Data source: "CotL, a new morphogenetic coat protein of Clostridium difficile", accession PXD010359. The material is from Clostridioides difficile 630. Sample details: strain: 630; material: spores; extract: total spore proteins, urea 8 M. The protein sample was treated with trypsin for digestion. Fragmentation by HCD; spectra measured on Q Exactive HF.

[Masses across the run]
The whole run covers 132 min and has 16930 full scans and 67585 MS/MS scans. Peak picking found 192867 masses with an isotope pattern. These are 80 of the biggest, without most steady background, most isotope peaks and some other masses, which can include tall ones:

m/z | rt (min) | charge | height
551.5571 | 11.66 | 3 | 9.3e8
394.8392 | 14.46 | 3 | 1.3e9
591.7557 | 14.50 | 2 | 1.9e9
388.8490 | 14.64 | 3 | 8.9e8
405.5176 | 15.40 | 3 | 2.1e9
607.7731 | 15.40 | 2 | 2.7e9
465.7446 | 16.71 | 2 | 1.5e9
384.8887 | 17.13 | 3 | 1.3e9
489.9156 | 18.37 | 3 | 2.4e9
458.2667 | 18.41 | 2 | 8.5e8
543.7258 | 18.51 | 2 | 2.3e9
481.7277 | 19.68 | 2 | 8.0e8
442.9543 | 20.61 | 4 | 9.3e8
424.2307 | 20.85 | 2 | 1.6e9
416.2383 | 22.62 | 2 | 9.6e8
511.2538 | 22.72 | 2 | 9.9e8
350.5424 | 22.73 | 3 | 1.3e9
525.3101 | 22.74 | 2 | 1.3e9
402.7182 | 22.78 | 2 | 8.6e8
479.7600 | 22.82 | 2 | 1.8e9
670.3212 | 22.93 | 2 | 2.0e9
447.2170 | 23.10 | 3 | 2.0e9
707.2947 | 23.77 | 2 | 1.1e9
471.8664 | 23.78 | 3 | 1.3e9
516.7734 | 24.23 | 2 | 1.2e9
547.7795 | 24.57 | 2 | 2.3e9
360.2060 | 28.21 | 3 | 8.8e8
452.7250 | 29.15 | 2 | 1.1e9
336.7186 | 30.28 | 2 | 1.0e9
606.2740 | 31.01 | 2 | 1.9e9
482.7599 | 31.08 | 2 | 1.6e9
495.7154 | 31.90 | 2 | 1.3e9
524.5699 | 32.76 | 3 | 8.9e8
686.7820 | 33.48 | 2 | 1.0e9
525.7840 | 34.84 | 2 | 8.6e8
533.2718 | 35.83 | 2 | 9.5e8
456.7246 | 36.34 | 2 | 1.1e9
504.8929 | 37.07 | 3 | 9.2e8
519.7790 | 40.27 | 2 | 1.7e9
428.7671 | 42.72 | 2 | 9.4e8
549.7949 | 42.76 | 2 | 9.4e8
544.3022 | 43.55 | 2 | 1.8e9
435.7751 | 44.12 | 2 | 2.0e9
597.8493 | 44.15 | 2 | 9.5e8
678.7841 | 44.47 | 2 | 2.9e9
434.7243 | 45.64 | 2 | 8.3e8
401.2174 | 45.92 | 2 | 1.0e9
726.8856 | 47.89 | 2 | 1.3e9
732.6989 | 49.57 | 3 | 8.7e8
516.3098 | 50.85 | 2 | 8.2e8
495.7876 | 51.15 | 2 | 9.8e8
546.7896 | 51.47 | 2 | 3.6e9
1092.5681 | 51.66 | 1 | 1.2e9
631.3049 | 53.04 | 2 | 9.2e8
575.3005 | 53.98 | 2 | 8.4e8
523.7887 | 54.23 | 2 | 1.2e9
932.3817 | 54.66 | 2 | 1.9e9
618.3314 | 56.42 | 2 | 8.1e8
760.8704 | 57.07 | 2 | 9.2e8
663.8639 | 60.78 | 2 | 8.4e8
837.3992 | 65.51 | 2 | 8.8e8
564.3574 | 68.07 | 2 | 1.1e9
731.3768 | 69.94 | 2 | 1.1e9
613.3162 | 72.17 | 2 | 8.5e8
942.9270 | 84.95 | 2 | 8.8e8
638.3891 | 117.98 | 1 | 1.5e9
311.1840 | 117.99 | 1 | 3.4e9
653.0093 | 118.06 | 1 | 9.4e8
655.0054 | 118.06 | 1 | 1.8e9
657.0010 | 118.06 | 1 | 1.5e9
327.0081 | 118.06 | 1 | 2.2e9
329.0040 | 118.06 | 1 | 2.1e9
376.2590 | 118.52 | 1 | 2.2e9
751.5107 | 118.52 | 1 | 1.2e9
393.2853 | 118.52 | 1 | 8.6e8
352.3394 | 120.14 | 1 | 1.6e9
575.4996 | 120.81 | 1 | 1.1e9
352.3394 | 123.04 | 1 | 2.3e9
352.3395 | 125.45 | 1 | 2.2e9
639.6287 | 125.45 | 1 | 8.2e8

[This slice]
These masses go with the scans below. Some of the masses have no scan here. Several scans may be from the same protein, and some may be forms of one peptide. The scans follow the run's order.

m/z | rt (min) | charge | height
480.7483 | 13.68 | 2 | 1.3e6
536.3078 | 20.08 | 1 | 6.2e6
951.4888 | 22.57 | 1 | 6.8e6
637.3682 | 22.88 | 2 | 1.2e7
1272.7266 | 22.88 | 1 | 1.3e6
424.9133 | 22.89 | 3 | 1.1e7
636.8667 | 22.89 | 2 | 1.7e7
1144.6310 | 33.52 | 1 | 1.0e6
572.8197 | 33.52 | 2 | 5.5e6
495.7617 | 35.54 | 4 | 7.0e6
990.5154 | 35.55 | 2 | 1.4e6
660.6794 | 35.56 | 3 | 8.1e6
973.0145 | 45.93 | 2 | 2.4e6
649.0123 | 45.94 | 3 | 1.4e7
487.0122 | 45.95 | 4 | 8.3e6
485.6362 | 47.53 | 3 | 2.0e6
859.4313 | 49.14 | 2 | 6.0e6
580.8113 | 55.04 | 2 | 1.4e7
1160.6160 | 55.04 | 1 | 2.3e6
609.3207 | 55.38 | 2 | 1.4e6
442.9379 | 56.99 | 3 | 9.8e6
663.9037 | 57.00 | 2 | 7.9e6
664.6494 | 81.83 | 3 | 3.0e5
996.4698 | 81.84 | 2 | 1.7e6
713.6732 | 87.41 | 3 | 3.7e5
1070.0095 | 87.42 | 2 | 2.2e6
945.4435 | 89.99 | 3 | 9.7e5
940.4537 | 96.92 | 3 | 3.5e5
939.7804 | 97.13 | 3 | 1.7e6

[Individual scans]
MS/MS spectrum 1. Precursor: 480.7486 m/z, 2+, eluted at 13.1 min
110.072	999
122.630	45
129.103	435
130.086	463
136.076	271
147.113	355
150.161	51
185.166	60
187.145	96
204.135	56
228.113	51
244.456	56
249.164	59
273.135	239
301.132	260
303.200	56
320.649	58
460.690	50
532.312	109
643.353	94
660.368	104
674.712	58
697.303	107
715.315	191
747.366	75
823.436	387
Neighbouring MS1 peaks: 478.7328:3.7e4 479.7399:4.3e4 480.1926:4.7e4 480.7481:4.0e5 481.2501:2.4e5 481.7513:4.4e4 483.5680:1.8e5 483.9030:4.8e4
ID: HYQGATGVK (0.99)
What each peak is: H immonium (110.07), y1-H2O (129.10), y1-NH3 (130.09), Y immonium (136.08), y1 (147.11), a2 (273.14), b2 (301.13), y3 (303.20), b6-H2O++ (320.65), y6 (532.31), y7-NH3 (643.35), y7 (660.37), b7-H2O (697.30), b7 (715.32), y8 (823.44)

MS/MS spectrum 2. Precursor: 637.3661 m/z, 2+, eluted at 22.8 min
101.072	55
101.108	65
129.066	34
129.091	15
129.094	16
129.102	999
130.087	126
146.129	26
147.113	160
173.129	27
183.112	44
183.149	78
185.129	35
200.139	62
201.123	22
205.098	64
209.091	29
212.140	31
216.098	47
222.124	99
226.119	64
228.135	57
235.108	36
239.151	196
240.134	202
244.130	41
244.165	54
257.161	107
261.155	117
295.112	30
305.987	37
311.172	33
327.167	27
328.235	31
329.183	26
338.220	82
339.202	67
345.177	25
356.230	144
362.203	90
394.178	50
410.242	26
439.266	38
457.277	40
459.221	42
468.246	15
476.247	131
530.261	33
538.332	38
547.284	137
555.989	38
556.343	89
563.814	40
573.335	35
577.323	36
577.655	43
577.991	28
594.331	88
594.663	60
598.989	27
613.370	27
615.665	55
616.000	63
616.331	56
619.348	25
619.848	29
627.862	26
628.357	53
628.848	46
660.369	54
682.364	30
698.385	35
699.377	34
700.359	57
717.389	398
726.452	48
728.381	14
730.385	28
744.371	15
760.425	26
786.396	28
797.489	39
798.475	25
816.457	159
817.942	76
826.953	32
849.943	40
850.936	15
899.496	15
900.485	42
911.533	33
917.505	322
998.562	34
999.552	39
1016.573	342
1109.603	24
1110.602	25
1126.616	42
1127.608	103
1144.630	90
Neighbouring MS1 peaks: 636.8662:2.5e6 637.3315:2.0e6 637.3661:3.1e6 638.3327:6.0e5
ID: KQVTVGLANTNK as its M+1 isotope (0.99)
What each peak is: Q immonium (101.07), a1 (101.11), y1-H2O (129.10), y1-NH3 (130.09), y1 (147.11), int VT-CO (173.13), int VT-H2O (183.11), int LA (185.13), int QV-CO (200.14), int VT (201.12), int NT (216.10), int QV (228.14), b2-H2O (239.15), b2-NH3 (240.13), y2-NH3 (244.13), b2 (257.16), y2 (261.16), int QVT-H2O (311.17), a3 (328.24), int QVT (329.18), b3-H2O (338.22), b3-NH3 (339.20), y3-NH3 (345.18), b3 (356.23), y3 (362.20), b4-H2O (439.27), b4 (457.28), y4-NH3 (459.22), y4 (476.25), y5-NH3 (530.26), b5-H2O (538.33), y5 (547.28), b5 (556.34), b11++ (563.81), b6 (613.37), parent-H2O++ (627.86), parent-NH3++ (628.36), y6 (660.37), y7-H2O (699.38), y7-NH3 (700.36), y7 (717.39), b7 (726.45), b8 (797.49), y8 (816.46), y9-H2O (899.50), y9-NH3 (900.49), b9 (911.53), y9 (917.51), y10-H2O (998.56), y10-NH3 (999.55), y10 (1016.57), b11-NH3 (1109.60), b11-NH3 isotope (1110.60), b11 (1126.62), y11-NH3 (1127.61), y11 (1144.63)

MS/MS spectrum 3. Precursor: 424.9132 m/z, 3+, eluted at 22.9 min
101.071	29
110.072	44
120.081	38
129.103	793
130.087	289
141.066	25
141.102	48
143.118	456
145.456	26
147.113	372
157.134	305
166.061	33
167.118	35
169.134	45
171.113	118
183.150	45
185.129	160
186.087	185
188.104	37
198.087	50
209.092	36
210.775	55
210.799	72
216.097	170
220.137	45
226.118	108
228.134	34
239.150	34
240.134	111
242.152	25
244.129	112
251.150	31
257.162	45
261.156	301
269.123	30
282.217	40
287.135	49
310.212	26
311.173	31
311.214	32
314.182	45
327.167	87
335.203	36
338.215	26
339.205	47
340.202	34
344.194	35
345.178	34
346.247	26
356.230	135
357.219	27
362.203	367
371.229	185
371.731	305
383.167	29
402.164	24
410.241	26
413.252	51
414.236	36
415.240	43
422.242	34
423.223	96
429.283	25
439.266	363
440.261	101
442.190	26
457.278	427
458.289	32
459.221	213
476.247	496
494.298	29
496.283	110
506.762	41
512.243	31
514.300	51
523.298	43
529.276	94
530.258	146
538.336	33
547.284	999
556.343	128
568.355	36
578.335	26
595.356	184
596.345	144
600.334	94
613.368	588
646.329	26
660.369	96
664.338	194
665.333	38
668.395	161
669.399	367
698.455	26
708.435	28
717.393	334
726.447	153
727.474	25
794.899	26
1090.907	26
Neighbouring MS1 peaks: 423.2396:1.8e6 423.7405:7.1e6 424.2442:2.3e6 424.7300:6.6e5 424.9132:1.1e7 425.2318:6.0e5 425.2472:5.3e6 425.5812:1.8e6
ID: KQVTVGLANTNK (0.99)
What each peak is: Q immonium (101.07), y1-H2O (129.10), y1-NH3 (130.09), int GL-CO (143.12), y1 (147.11), int LA-CO (157.13), int GL (171.11), int LA (185.13), int AN (186.09), int NT-CO (188.10), int NT-H2O (198.09), int NT (216.10), b4-H2O++ (220.14), int QV (228.13), b2-H2O (239.15), b2-NH3 (240.13), int GLA (242.15), y2-NH3 (244.13), b2 (257.16), y2 (261.16), int ANT-H2O (269.12), int ANT (287.14), b3-NH3 (339.21), y3-H2O (344.19), y3-NH3 (345.18), b3 (356.23), y3 (362.20), int TVGL (371.23), a4 (429.28), b4-H2O (439.27), b4 (457.28), y4-NH3 (459.22), y4 (476.25), y5-H2O (529.28), y5-NH3 (530.26), b5-H2O (538.34), y5 (547.28), b5 (556.34), b6-H2O (595.36), b6-NH3 (596.35), b6 (613.37), y6 (660.37), a7 (698.46), b7-H2O (708.44), y7 (717.39), b7 (726.45)

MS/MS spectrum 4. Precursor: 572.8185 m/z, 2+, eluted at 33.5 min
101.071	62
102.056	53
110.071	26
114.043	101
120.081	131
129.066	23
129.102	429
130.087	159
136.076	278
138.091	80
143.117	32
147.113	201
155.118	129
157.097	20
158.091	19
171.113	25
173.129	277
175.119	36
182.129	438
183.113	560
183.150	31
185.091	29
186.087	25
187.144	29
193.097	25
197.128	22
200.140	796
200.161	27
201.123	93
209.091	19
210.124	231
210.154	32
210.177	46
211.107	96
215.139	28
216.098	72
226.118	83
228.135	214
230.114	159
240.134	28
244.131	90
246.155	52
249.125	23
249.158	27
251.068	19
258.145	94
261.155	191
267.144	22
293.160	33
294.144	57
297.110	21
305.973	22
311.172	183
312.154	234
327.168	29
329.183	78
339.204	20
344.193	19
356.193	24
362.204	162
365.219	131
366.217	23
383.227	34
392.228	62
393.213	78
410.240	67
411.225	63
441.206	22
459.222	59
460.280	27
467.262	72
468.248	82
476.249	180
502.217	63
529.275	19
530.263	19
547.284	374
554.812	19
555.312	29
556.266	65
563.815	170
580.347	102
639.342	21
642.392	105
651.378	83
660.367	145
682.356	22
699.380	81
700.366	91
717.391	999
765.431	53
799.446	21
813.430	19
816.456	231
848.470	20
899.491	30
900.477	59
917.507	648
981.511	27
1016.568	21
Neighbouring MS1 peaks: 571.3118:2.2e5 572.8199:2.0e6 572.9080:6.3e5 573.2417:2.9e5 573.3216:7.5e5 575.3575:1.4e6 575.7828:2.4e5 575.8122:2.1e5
Compared with scan 3, this peptide measures about 128.10 Da lighter. The peaks in common include scan 3's y1, y2, y3, y4, y5, y6 and y7. Moved by the same mass: that scan's b3 to 228.14 (b2 here), b4 to 329.18 (b3 here).
ID: QVTVGLANTNK (0.99)
What each peak is: a1 (101.07), y1-H2O (129.10), y1-NH3 (130.09), int GL-CO (143.12), y1 (147.11), int VG (157.10), int GL (171.11), int VT-CO (173.13), int VT-H2O (183.11), int AN (186.09), a2 (200.14), int VT (201.12), b2-H2O (210.12), b2-NH3 (211.11), int NT (216.10), b2 (228.14), int TVG-H2O (240.13), y2-NH3 (244.13), int TVG (258.15), y2 (261.16), b3-H2O (311.17), b3-NH3 (312.15), b3 (329.18), y3-H2O (344.19), int GLAN (356.19), y3 (362.20), b4-H2O (410.24), b4-NH3 (411.23), y4-NH3 (459.22), b5-H2O (467.26), b5-NH3 (468.25), y4 (476.25), y5-H2O (529.28), y5-NH3 (530.26), y5 (547.28), parent-H2O++ (563.82), b6-H2O (580.35), b7-H2O (651.38), y6 (660.37), y7-H2O (699.38), y7-NH3 (700.37), y7 (717.39), b8-H2O (765.43), y8 (816.46), y9-H2O (899.49), y9-NH3 (900.48), y9 (917.51), y10 (1016.57)

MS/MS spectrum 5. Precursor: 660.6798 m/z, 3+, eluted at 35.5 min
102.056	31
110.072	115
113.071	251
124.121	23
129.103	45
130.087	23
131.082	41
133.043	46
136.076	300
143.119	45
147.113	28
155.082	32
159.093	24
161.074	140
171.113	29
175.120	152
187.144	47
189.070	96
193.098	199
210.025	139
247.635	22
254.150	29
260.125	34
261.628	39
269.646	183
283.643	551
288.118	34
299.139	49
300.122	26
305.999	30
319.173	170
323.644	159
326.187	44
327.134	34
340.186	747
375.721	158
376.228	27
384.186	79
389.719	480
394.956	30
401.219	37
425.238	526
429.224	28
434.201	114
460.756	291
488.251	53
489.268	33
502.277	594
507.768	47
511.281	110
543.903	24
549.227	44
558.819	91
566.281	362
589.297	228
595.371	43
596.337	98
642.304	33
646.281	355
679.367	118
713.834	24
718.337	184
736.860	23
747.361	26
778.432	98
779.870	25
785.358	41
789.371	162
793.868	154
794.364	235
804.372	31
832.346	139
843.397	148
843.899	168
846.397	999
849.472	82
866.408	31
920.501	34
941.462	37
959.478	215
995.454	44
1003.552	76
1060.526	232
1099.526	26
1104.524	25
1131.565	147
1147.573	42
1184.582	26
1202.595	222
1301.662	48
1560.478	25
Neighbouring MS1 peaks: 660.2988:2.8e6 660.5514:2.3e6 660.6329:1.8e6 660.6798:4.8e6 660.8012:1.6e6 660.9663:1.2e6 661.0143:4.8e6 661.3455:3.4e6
ID: RGNTHLVAATLGAETSPER (0.99)
What each peak is: E immonium (102.06), H immonium (110.07), int VA-CO (143.12), int VA (171.11), y1 (175.12), b5++ (283.64), b6++ (340.19), y3-NH3 (384.19), b7++ (389.72), y3 (401.22), b8++ (425.24), b4 (429.22), b9++ (460.76), y4 (488.25), b10-H2O++ (502.28), b10++ (511.28), b11-H2O++ (558.82), b5 (566.28), y5 (589.30), b12++ (596.34), b6 (679.37), y6 (718.34), b7 (778.43), y7 (789.37), y8 (846.40), b8 (849.47), b9 (920.50), y9-H2O (941.46), y9 (959.48), b10-H2O (1003.55), y10 (1060.53), y11 (1131.57), y12-H2O (1184.58), y12 (1202.60), y13 (1301.66)

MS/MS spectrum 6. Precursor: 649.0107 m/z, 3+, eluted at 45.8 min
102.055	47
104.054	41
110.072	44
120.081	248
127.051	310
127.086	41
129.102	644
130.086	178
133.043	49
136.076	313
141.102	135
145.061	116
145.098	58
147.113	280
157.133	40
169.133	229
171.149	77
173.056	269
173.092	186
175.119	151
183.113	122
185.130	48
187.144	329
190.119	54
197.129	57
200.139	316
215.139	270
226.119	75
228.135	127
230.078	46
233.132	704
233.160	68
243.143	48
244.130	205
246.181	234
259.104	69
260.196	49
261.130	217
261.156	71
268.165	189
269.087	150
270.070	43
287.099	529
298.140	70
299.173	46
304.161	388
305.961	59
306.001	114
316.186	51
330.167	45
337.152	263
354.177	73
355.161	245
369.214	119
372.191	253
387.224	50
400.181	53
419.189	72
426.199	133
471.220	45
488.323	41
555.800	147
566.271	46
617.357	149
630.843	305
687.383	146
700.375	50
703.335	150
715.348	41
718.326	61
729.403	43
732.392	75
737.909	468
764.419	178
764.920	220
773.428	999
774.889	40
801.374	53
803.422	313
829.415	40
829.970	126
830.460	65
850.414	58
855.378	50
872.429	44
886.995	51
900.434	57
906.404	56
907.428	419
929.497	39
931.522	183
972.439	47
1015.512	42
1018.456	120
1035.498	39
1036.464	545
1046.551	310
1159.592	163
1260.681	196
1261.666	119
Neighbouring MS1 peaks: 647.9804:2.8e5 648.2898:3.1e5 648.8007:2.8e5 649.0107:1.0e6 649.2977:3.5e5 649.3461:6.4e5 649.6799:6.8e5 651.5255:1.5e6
ID: GDNIATLTLDKADENKVK (0.99)
What each peak is: E immonium (102.06), y1-H2O (129.10), y1-NH3 (130.09), a2 (145.06), y1 (147.11), b2 (173.06), y2 (246.18), a3 (259.10), b3-H2O (269.09), b3-NH3 (270.07), b3 (287.10), int NIA (299.17), int TLT (316.19), int TLD (330.17), a4 (372.19), int ATLT (387.22), b4 (400.18), b5 (471.22), y4 (488.32), y5 (617.36), y11++ (630.84), y12++ (687.38), y13-NH3++ (729.40), y6 (732.39), y13++ (737.91), y14-H2O++ (764.42), y14-NH3++ (764.92), y14++ (773.43), y7 (803.42), y15++ (829.97), y16++ (887.00), y8 (931.52), y9 (1046.55), y11 (1260.68)

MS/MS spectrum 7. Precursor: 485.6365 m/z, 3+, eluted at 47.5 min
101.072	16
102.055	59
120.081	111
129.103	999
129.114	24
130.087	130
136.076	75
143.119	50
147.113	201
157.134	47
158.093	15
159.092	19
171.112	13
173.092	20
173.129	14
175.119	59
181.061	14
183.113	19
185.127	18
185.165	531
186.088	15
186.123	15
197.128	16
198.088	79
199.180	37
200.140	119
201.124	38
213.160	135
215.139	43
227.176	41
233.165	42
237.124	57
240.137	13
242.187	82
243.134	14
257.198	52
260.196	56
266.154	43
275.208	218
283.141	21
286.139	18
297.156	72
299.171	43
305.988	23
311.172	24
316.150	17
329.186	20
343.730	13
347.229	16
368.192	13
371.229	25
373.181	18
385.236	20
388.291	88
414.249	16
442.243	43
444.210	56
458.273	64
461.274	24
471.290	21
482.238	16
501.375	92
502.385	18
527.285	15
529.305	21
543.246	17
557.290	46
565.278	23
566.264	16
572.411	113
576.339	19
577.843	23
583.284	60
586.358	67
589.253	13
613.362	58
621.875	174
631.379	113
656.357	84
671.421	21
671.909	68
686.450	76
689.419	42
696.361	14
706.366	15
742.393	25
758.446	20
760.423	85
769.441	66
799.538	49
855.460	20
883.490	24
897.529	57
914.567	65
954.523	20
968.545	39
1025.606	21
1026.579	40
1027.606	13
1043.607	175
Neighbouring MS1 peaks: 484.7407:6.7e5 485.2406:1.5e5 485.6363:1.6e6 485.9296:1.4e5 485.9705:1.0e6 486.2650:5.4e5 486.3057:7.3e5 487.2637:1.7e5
ID: LVAKEDLNALIKK (0.99)
What each peak is: E immonium (102.06), y1-H2O (129.10), y1-NH3 (130.09), int VA-CO (143.12), y1 (147.11), int AL-CO (157.13), int NA-CO (158.09), int VA (171.11), int AL (185.13), a2 (185.17), int NA (186.09), int LI-CO (199.18), int AK (200.14), b2 (213.16), int LI (227.18), int IK (242.19), y2-H2O (257.20), y2 (275.21), int LNA (299.17), y6++ (343.73), y3 (388.29), b8++ (442.24), int AKED (444.21), y4 (501.38), y5 (572.41), y10-NH3++ (577.84), y10++ (586.36), y11-NH3++ (613.36), y11++ (621.88), b6 (656.36), y6 (686.45), b7 (769.44), y7 (799.54), b8 (883.49), y8-NH3 (897.53), y8 (914.57), b9 (954.52), y9-H2O (1025.61), y9-NH3 (1026.58), y9 (1043.61)

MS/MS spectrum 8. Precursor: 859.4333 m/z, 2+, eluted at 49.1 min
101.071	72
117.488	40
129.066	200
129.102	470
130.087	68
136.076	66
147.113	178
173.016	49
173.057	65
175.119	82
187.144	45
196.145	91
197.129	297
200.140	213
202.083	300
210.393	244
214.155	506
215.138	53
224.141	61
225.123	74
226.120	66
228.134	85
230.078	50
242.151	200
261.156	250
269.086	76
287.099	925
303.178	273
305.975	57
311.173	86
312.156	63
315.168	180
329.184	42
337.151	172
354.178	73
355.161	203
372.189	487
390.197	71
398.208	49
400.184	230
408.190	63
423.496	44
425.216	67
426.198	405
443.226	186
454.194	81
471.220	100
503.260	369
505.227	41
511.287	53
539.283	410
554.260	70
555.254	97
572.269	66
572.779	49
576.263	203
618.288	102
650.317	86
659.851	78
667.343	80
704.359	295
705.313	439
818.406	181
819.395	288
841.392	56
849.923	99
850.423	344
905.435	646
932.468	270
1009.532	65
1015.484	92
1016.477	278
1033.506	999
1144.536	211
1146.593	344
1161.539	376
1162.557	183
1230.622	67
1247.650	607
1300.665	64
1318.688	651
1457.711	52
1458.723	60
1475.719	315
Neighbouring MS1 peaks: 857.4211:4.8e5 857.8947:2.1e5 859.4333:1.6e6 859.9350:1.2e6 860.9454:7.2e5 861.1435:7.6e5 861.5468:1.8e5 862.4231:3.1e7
Relative to scan 6, this peptide measures about 227.16 Da lighter. Recurring here: that scan's b2, b3, b4, b5 and y1. Shifted by that mass: that scan's y4 to 261.16 (y2 here), y5 to 390.20 (y3 here), y6 to 505.23 (y4 here), y7 to 576.26 (y5 here), y8 to 704.36 (y6 here).
ID: GDNIATLTLDKADENK (0.99)
What each peak is: y1-H2O (129.10), y1-NH3 (130.09), y1 (147.11), b2 (173.06), int TL-CO (187.14), int TL-H2O (197.13), int KA (200.14), int DN-CO (202.08), int TL (215.14), int NI (228.13), int DN (230.08), y2 (261.16), b3-H2O (269.09), b3 (287.10), int DKA (315.17), y3-H2O (372.19), y3 (390.20), b4 (400.18), b5-NH3 (454.19), b5 (471.22), y4 (505.23), b6-H2O (554.26), b6 (572.27), y5 (576.26), y12++ (659.85), b7-H2O (667.34), y6 (704.36), parent-H2O++ (850.42), y8 (932.47), y10 (1146.59), y11-NH3 (1230.62), y11 (1247.65), y12-H2O (1300.67), y12 (1318.69), b14 (1457.71), b14 isotope (1458.72)
Apparently also in the isolation window: QISNLQQSISDAEQR, charge 2, m/z 858.93; its peaks: y1 (175.12), b2 (242.15), y2 (303.18), b3 (329.18), b4 (443.23), y4 (503.26), y5 (618.29), y6 (705.31), y7 (818.41), y8 (905.44), y13 (1475.72)

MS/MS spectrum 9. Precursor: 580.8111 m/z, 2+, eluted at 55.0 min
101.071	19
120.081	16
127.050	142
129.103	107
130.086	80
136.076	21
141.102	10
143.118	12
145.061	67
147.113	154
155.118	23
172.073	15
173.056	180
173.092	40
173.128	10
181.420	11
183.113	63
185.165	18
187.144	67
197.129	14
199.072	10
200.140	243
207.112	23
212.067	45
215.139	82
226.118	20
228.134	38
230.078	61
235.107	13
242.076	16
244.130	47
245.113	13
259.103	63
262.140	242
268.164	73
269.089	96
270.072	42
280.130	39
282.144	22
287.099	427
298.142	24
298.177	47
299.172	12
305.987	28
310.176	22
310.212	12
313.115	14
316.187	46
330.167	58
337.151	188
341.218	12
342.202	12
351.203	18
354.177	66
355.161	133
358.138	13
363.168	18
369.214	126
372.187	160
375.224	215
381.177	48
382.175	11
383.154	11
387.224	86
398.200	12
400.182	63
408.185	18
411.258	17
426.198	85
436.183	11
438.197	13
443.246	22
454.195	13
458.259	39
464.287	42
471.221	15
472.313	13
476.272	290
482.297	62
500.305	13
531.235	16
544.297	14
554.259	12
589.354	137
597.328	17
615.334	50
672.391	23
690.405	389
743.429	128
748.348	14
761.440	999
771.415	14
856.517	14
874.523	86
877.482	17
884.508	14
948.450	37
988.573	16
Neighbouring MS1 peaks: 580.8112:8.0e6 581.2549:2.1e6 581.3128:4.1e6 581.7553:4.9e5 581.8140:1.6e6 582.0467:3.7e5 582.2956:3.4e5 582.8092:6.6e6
Against scan 8, the neutral mass is about 557.24 Da lighter. The peaks in common include that scan's b2, b3, b4, b5 and y1. Moved by the same mass: scan 8's y8 to 375.22 (y3 here), y10 to 589.35 (y5 here), y11 to 690.41 (y6 here), y12 to 761.44 (y7 here).
ID: GDNIATLTLDK (0.99)
What each peak is: y1-H2O (129.10), y1-NH3 (130.09), a2 (145.06), y1 (147.11), b2 (173.06), int AT (173.09), int TL-CO (187.14), int TL-H2O (197.13), int NI-CO (200.14), int TL (215.14), int NI (228.13), int DN (230.08), y2-H2O (244.13), y2-NH3 (245.11), a3 (259.10), y2 (262.14), b3-H2O (269.09), b3-NH3 (270.07), b3 (287.10), int TLT-H2O (298.18), int NIA (299.17), int TLT (316.19), int TLD (330.17), a4 (372.19), y3 (375.22), b4-H2O (382.18), b4-NH3 (383.15), int ATLT (387.22), b4 (400.18), b5-NH3 (454.20), y4-H2O (458.26), b5 (471.22), y4 (476.27), b6-H2O (554.26), y5 (589.35), y6-H2O (672.39), y6 (690.41), y7-H2O (743.43), y7 (761.44), y8-H2O (856.52), y8 (874.52), y9 (988.57)

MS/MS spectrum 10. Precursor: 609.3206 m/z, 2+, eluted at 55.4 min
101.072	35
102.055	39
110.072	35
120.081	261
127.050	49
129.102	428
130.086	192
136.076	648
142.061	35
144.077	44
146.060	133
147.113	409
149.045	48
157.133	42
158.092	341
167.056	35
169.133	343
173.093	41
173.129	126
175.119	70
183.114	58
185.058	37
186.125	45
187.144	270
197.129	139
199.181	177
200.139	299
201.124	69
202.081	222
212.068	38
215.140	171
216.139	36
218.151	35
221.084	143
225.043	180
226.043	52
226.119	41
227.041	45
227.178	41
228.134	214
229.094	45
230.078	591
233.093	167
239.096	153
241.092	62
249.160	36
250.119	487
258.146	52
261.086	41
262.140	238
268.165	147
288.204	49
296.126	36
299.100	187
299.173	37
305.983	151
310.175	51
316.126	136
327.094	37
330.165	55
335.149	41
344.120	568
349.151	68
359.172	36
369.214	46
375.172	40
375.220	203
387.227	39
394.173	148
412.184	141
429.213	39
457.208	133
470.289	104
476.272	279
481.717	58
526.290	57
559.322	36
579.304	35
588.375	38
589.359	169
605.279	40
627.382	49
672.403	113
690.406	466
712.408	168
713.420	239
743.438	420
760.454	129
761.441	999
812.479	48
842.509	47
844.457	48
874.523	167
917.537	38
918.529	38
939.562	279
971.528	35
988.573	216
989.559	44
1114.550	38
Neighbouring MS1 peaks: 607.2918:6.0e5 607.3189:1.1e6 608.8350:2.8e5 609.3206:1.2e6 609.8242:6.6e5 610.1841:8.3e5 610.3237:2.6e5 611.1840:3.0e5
Compared with scan 9, the neutral mass is about 57.02 Da heavier. The peaks in common include scan 9's y2, y3, y4, y5, y6, y7, y8 and y9. Moved by the same mass: scan 9's b2 to 230.08, b3 to 344.12, b4 to 457.21.
ID: (cam)-GDNIATLTLDK (0.70); alternatively something else (0.30)
What each peak is: y1-H2O (129.10), y1-NH3 (130.09), y1 (147.11), a2 (202.08), b2-H2O (212.07), b2 (230.08), y2 (262.14), int NIA (299.17), a3 (316.13), b3-NH3 (327.09), int TLD (330.17), b3 (344.12), y3 (375.22), int ATLT (387.23), a4 (429.21), b4 (457.21), y4 (476.27), y5 (589.36), y6-H2O (672.40), y6 (690.41), y7-H2O (743.44), y7 (761.44), y8 (874.52), y9-NH3 (971.53), y9 (988.57)

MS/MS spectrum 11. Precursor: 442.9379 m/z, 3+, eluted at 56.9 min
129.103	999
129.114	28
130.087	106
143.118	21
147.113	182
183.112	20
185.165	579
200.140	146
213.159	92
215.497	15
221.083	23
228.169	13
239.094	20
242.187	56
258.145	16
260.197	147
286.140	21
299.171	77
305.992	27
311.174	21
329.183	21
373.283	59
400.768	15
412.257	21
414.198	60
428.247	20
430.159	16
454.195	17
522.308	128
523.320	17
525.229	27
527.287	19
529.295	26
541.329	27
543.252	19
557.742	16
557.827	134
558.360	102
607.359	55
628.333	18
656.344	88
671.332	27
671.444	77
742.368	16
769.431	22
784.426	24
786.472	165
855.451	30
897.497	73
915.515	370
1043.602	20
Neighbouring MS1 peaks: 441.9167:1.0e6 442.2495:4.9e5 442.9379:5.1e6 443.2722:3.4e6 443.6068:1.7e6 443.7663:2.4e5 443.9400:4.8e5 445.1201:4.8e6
Relative to scan 7, this peptide measures about 128.10 Da lighter. Shared peaks include that scan's b2 and y1. Moved by the same mass: scan 7's y3 to 260.20 (y2 here), y4 to 373.28 (y3 here), y6 to 558.36 (y5 here), y7 to 671.44 (y6 here), y8 to 786.47 (y7 here).
ID: LVAKEDLNALIK (0.99)
What each peak is: y1-H2O (129.10), y1-NH3 (130.09), y1 (147.11), a2 (185.17), int AK (200.14), b2 (213.16), y2-H2O (242.19), int KE (258.15), y2 (260.20), int LNA (299.17), int AKE (329.18), y3 (373.28), int LNAL (412.26), int DLNA (414.20), int VAKE (428.25), y9++ (522.31), b5-H2O (523.32), b5 (541.33), y10++ (557.83), y5 (558.36), y11++ (607.36), y6 (671.44), y7 (786.47), y8-H2O (897.50), y8 (915.52), y9 (1043.60)

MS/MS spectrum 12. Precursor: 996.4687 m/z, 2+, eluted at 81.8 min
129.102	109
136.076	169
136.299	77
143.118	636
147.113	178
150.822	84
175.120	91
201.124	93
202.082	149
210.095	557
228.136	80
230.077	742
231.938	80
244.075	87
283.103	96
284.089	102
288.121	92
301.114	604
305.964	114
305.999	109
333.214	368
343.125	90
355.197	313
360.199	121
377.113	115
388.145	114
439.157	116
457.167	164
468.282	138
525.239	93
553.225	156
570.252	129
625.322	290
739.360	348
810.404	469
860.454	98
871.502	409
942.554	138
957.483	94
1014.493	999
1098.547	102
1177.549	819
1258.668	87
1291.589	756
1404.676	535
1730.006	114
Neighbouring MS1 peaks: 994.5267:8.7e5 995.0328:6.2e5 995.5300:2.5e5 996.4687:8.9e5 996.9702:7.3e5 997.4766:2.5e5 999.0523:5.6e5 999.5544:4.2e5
ID: NDASSLLNYGFANYESVK (0.99)
What each peak is: y1-H2O (129.10), Y immonium (136.08), y1 (147.11), int SL (201.12), a2 (202.08), int LN (228.14), b2 (230.08), b3-H2O (283.10), b3-NH3 (284.09), b3 (301.11), y3 (333.21), b4 (388.15), b5-H2O (457.17), b6-H2O (570.25), y5 (625.32), y6 (739.36), y7 (810.40), y8 (957.48), y9 (1014.49), y10 (1177.55), y11 (1291.59), y12 (1404.68)

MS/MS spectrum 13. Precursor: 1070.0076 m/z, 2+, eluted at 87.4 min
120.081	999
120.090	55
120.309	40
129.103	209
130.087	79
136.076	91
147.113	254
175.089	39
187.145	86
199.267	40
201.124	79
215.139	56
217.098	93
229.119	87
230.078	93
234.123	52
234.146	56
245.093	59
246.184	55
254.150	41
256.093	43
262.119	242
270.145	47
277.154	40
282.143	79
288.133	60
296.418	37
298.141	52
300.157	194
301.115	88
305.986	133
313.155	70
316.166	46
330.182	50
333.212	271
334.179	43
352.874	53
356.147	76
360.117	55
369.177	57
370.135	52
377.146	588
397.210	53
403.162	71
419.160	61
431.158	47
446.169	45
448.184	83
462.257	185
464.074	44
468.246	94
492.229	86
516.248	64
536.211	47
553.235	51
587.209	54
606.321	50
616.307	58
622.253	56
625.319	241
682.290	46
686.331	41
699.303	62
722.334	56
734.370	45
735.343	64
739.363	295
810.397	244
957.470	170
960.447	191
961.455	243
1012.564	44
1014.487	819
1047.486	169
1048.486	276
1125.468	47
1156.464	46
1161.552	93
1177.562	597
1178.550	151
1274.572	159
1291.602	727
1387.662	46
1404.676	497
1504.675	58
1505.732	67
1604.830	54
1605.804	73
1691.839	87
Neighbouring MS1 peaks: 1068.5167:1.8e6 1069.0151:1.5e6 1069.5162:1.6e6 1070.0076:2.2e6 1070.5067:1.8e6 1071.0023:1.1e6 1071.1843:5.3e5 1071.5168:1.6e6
Relative to scan 12, the neutral mass is about 147.08 Da heavier. Recurring here: that scan's y5, y6, y7, y8, y9, y10, y11 and y12. Shifted by that mass: scan 12's b2 to 377.15 (b3 here), b3 to 448.18 (b4 here).
ID: FNDASSLLNYGFANYESVK (0.99)
What each peak is: F immonium (120.08), y1-H2O (129.10), y1-NH3 (130.09), Y immonium (136.08), y1 (147.11), int SL (201.12), int ND (230.08), a2 (234.12), b2-NH3 (245.09), y2 (246.18), b2 (262.12), int NDA (301.12), y3 (333.21), b3-NH3 (360.12), b3 (377.15), b4-NH3 (431.16), b4 (448.18), y4 (462.26), b6 (622.25), y5 (625.32), y6-NH3 (722.33), b7 (735.34), y6 (739.36), y7 (810.40), y8 (957.47), y9 (1014.49), y10 (1177.56), y11-NH3 (1274.57), y11 (1291.60), y12-NH3 (1387.66), y12 (1404.68), y15 (1691.84)

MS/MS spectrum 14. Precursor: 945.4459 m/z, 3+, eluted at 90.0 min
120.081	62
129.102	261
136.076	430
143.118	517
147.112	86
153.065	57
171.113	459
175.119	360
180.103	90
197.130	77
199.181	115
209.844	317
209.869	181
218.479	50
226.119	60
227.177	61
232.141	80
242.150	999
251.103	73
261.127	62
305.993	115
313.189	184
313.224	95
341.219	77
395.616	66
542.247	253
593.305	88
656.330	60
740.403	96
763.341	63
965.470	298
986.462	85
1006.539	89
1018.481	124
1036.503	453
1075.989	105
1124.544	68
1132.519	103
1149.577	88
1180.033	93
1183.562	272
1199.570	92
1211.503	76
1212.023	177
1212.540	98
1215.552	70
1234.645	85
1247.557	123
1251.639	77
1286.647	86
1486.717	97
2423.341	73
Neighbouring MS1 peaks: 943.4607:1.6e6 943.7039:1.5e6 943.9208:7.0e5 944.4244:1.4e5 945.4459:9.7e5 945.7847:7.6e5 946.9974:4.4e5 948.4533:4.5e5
ID: GIAVASAN(deam)DAC(cam)VAM(ox)AEHLAGSVEGFVDR (0.55); alternatively GIAVASANDAC(cam)VAM(ox)AEHLAGSVEGFVDR as its M+1 isotope (0.30)
What each peak is (best match): F immonium (120.08), a2 (143.12), b2 (171.11), y1 (175.12), b3 (242.15), a4 (313.22), b4 (341.22), y5 (593.31), y9 (965.47), y10-H2O (1018.48), y10 (1036.50), y11 (1149.58), y23-CH4SO++ (1180.03), y23++ (1212.02), y24-CH4SO++ (1215.55), y24++ (1247.56), y12 (1286.65), y14 (1486.72)

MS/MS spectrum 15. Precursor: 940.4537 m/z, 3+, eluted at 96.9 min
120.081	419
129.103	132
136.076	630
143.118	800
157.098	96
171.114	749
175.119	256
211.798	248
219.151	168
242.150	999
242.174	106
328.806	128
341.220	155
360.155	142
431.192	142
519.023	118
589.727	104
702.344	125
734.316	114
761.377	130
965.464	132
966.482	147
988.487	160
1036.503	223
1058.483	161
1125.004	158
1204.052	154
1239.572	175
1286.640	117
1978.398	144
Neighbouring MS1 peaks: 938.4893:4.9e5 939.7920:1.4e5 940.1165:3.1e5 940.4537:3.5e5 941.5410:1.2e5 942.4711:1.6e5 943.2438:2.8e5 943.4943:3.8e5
ID: GIAVASAN(deam)DAC(cam)VAMAEHLAGSVEGFVDR as its M+1 isotope (0.80); alternatively GIAVASANDAC(cam)VAMAEHLAGSVEGFVDR as its M+2 isotope (0.10)
What each peak is (best match): F immonium (120.08), a2 (143.12), b2 (171.11), y1 (175.12), b3 (242.15), b4 (341.22), y9 (965.46), y10 (1036.50), y20-H2O++ (1058.48), y21++ (1125.00), y23++ (1204.05), y24++ (1239.57), y12 (1286.64)

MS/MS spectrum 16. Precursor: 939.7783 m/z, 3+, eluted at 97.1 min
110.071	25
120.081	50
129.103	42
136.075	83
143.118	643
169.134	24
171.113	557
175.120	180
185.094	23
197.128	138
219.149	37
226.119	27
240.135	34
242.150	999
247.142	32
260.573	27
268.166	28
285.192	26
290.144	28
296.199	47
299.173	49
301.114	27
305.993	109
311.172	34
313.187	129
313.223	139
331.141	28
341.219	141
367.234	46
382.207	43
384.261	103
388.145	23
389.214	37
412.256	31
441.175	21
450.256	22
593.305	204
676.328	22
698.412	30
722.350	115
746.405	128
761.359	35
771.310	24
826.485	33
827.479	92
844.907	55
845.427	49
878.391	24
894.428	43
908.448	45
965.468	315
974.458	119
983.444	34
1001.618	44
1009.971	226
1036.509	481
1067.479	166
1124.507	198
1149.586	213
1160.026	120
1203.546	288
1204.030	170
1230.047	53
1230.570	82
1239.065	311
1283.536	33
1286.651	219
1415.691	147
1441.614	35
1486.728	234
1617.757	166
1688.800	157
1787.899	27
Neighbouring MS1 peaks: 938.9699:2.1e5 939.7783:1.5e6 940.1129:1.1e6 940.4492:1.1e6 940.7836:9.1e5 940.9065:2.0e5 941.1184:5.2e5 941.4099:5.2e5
ID: GIAVASANDAC(cam)VAMAEHLAGSVEGFVDR (0.99)
What each peak is: H immonium (110.07), F immonium (120.08), a2 (143.12), b2 (171.11), y1 (175.12), int FV-CO (219.15), b3 (242.15), int FV (247.14), y2 (290.14), int AND (301.11), a4 (313.22), int AC(cam)V (331.14), b4 (341.22), a5 (384.26), int SAND (388.15), y3 (389.21), b5 (412.26), y5 (593.31), y6 (722.35), y16++ (844.91), y17++ (894.43), y8 (908.45), y9 (965.47), y18++ (974.46), y19++ (1009.97), y10 (1036.51), y20++ (1067.48), y21++ (1124.51), y11 (1149.59), y22++ (1160.03), y23++ (1203.55), y24-H2O++ (1230.05), y24++ (1239.07), y12 (1286.65), y13 (1415.69), y14 (1486.73), y15 (1617.76), y16 (1688.80), y17 (1787.90)

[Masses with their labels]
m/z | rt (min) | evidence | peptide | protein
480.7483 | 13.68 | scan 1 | HYQGATGVK | dacF
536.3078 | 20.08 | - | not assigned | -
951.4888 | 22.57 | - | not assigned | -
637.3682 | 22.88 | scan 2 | KQVTVGLANTNK as its M+1 isotope | dacF
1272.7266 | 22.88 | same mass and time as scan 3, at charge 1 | KQVTVGLANTNK | dacF
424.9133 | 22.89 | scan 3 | KQVTVGLANTNK | dacF
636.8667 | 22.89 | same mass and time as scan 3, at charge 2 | KQVTVGLANTNK | dacF
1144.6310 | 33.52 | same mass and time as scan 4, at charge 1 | QVTVGLANTNK | dacF
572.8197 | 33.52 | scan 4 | QVTVGLANTNK | dacF
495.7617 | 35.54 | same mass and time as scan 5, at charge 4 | RGNTHLVAATLGAETSPER | dacF
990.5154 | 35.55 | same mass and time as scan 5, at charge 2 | RGNTHLVAATLGAETSPER | dacF
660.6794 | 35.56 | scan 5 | RGNTHLVAATLGAETSPER | dacF
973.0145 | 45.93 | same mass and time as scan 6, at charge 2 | GDNIATLTLDKADENKVK | dacF
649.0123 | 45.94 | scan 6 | GDNIATLTLDKADENKVK | dacF
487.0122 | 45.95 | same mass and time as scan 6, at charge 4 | GDNIATLTLDKADENKVK | dacF
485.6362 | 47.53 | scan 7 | LVAKEDLNALIKK | dacF
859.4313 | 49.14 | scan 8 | GDNIATLTLDKADENK | dacF
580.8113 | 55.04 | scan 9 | GDNIATLTLDK | dacF
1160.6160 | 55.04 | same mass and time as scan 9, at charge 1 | GDNIATLTLDK | dacF
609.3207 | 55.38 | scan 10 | (cam)-GDNIATLTLDK (uncertain) | dacF, if the peptide is right
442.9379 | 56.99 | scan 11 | LVAKEDLNALIK | dacF
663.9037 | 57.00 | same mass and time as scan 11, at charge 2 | LVAKEDLNALIK | dacF
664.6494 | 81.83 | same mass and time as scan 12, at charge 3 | NDASSLLNYGFANYESVK | dacF
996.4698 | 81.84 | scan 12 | NDASSLLNYGFANYESVK | dacF
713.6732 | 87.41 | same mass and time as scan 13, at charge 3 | FNDASSLLNYGFANYESVK | dacF
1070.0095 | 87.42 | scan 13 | FNDASSLLNYGFANYESVK | dacF
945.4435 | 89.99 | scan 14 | GIAVASAN(deam)DAC(cam)VAM(ox)AEHLAGSVEGFVDR (uncertain) | dacF
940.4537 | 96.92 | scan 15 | GIAVASAN(deam)DAC(cam)VAMAEHLAGSVEGFVDR as its M+1 isotope (uncertain) | dacF
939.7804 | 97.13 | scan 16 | GIAVASANDAC(cam)VAMAEHLAGSVEGFVDR | dacF

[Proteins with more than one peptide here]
- Scans 1, 2, 3, 4, 5, 6, 7, 8, 9, 11, 12, 13, 14, 15 and 16: 12 peptides of serine-type D-Ala-D-Ala carboxypeptidase (dacF, Q18BF4). These scans cover residues 120-147, 209-220, 224-232, 249-286 and 291-321 of its 387 residues. Scan 10 may belong here too.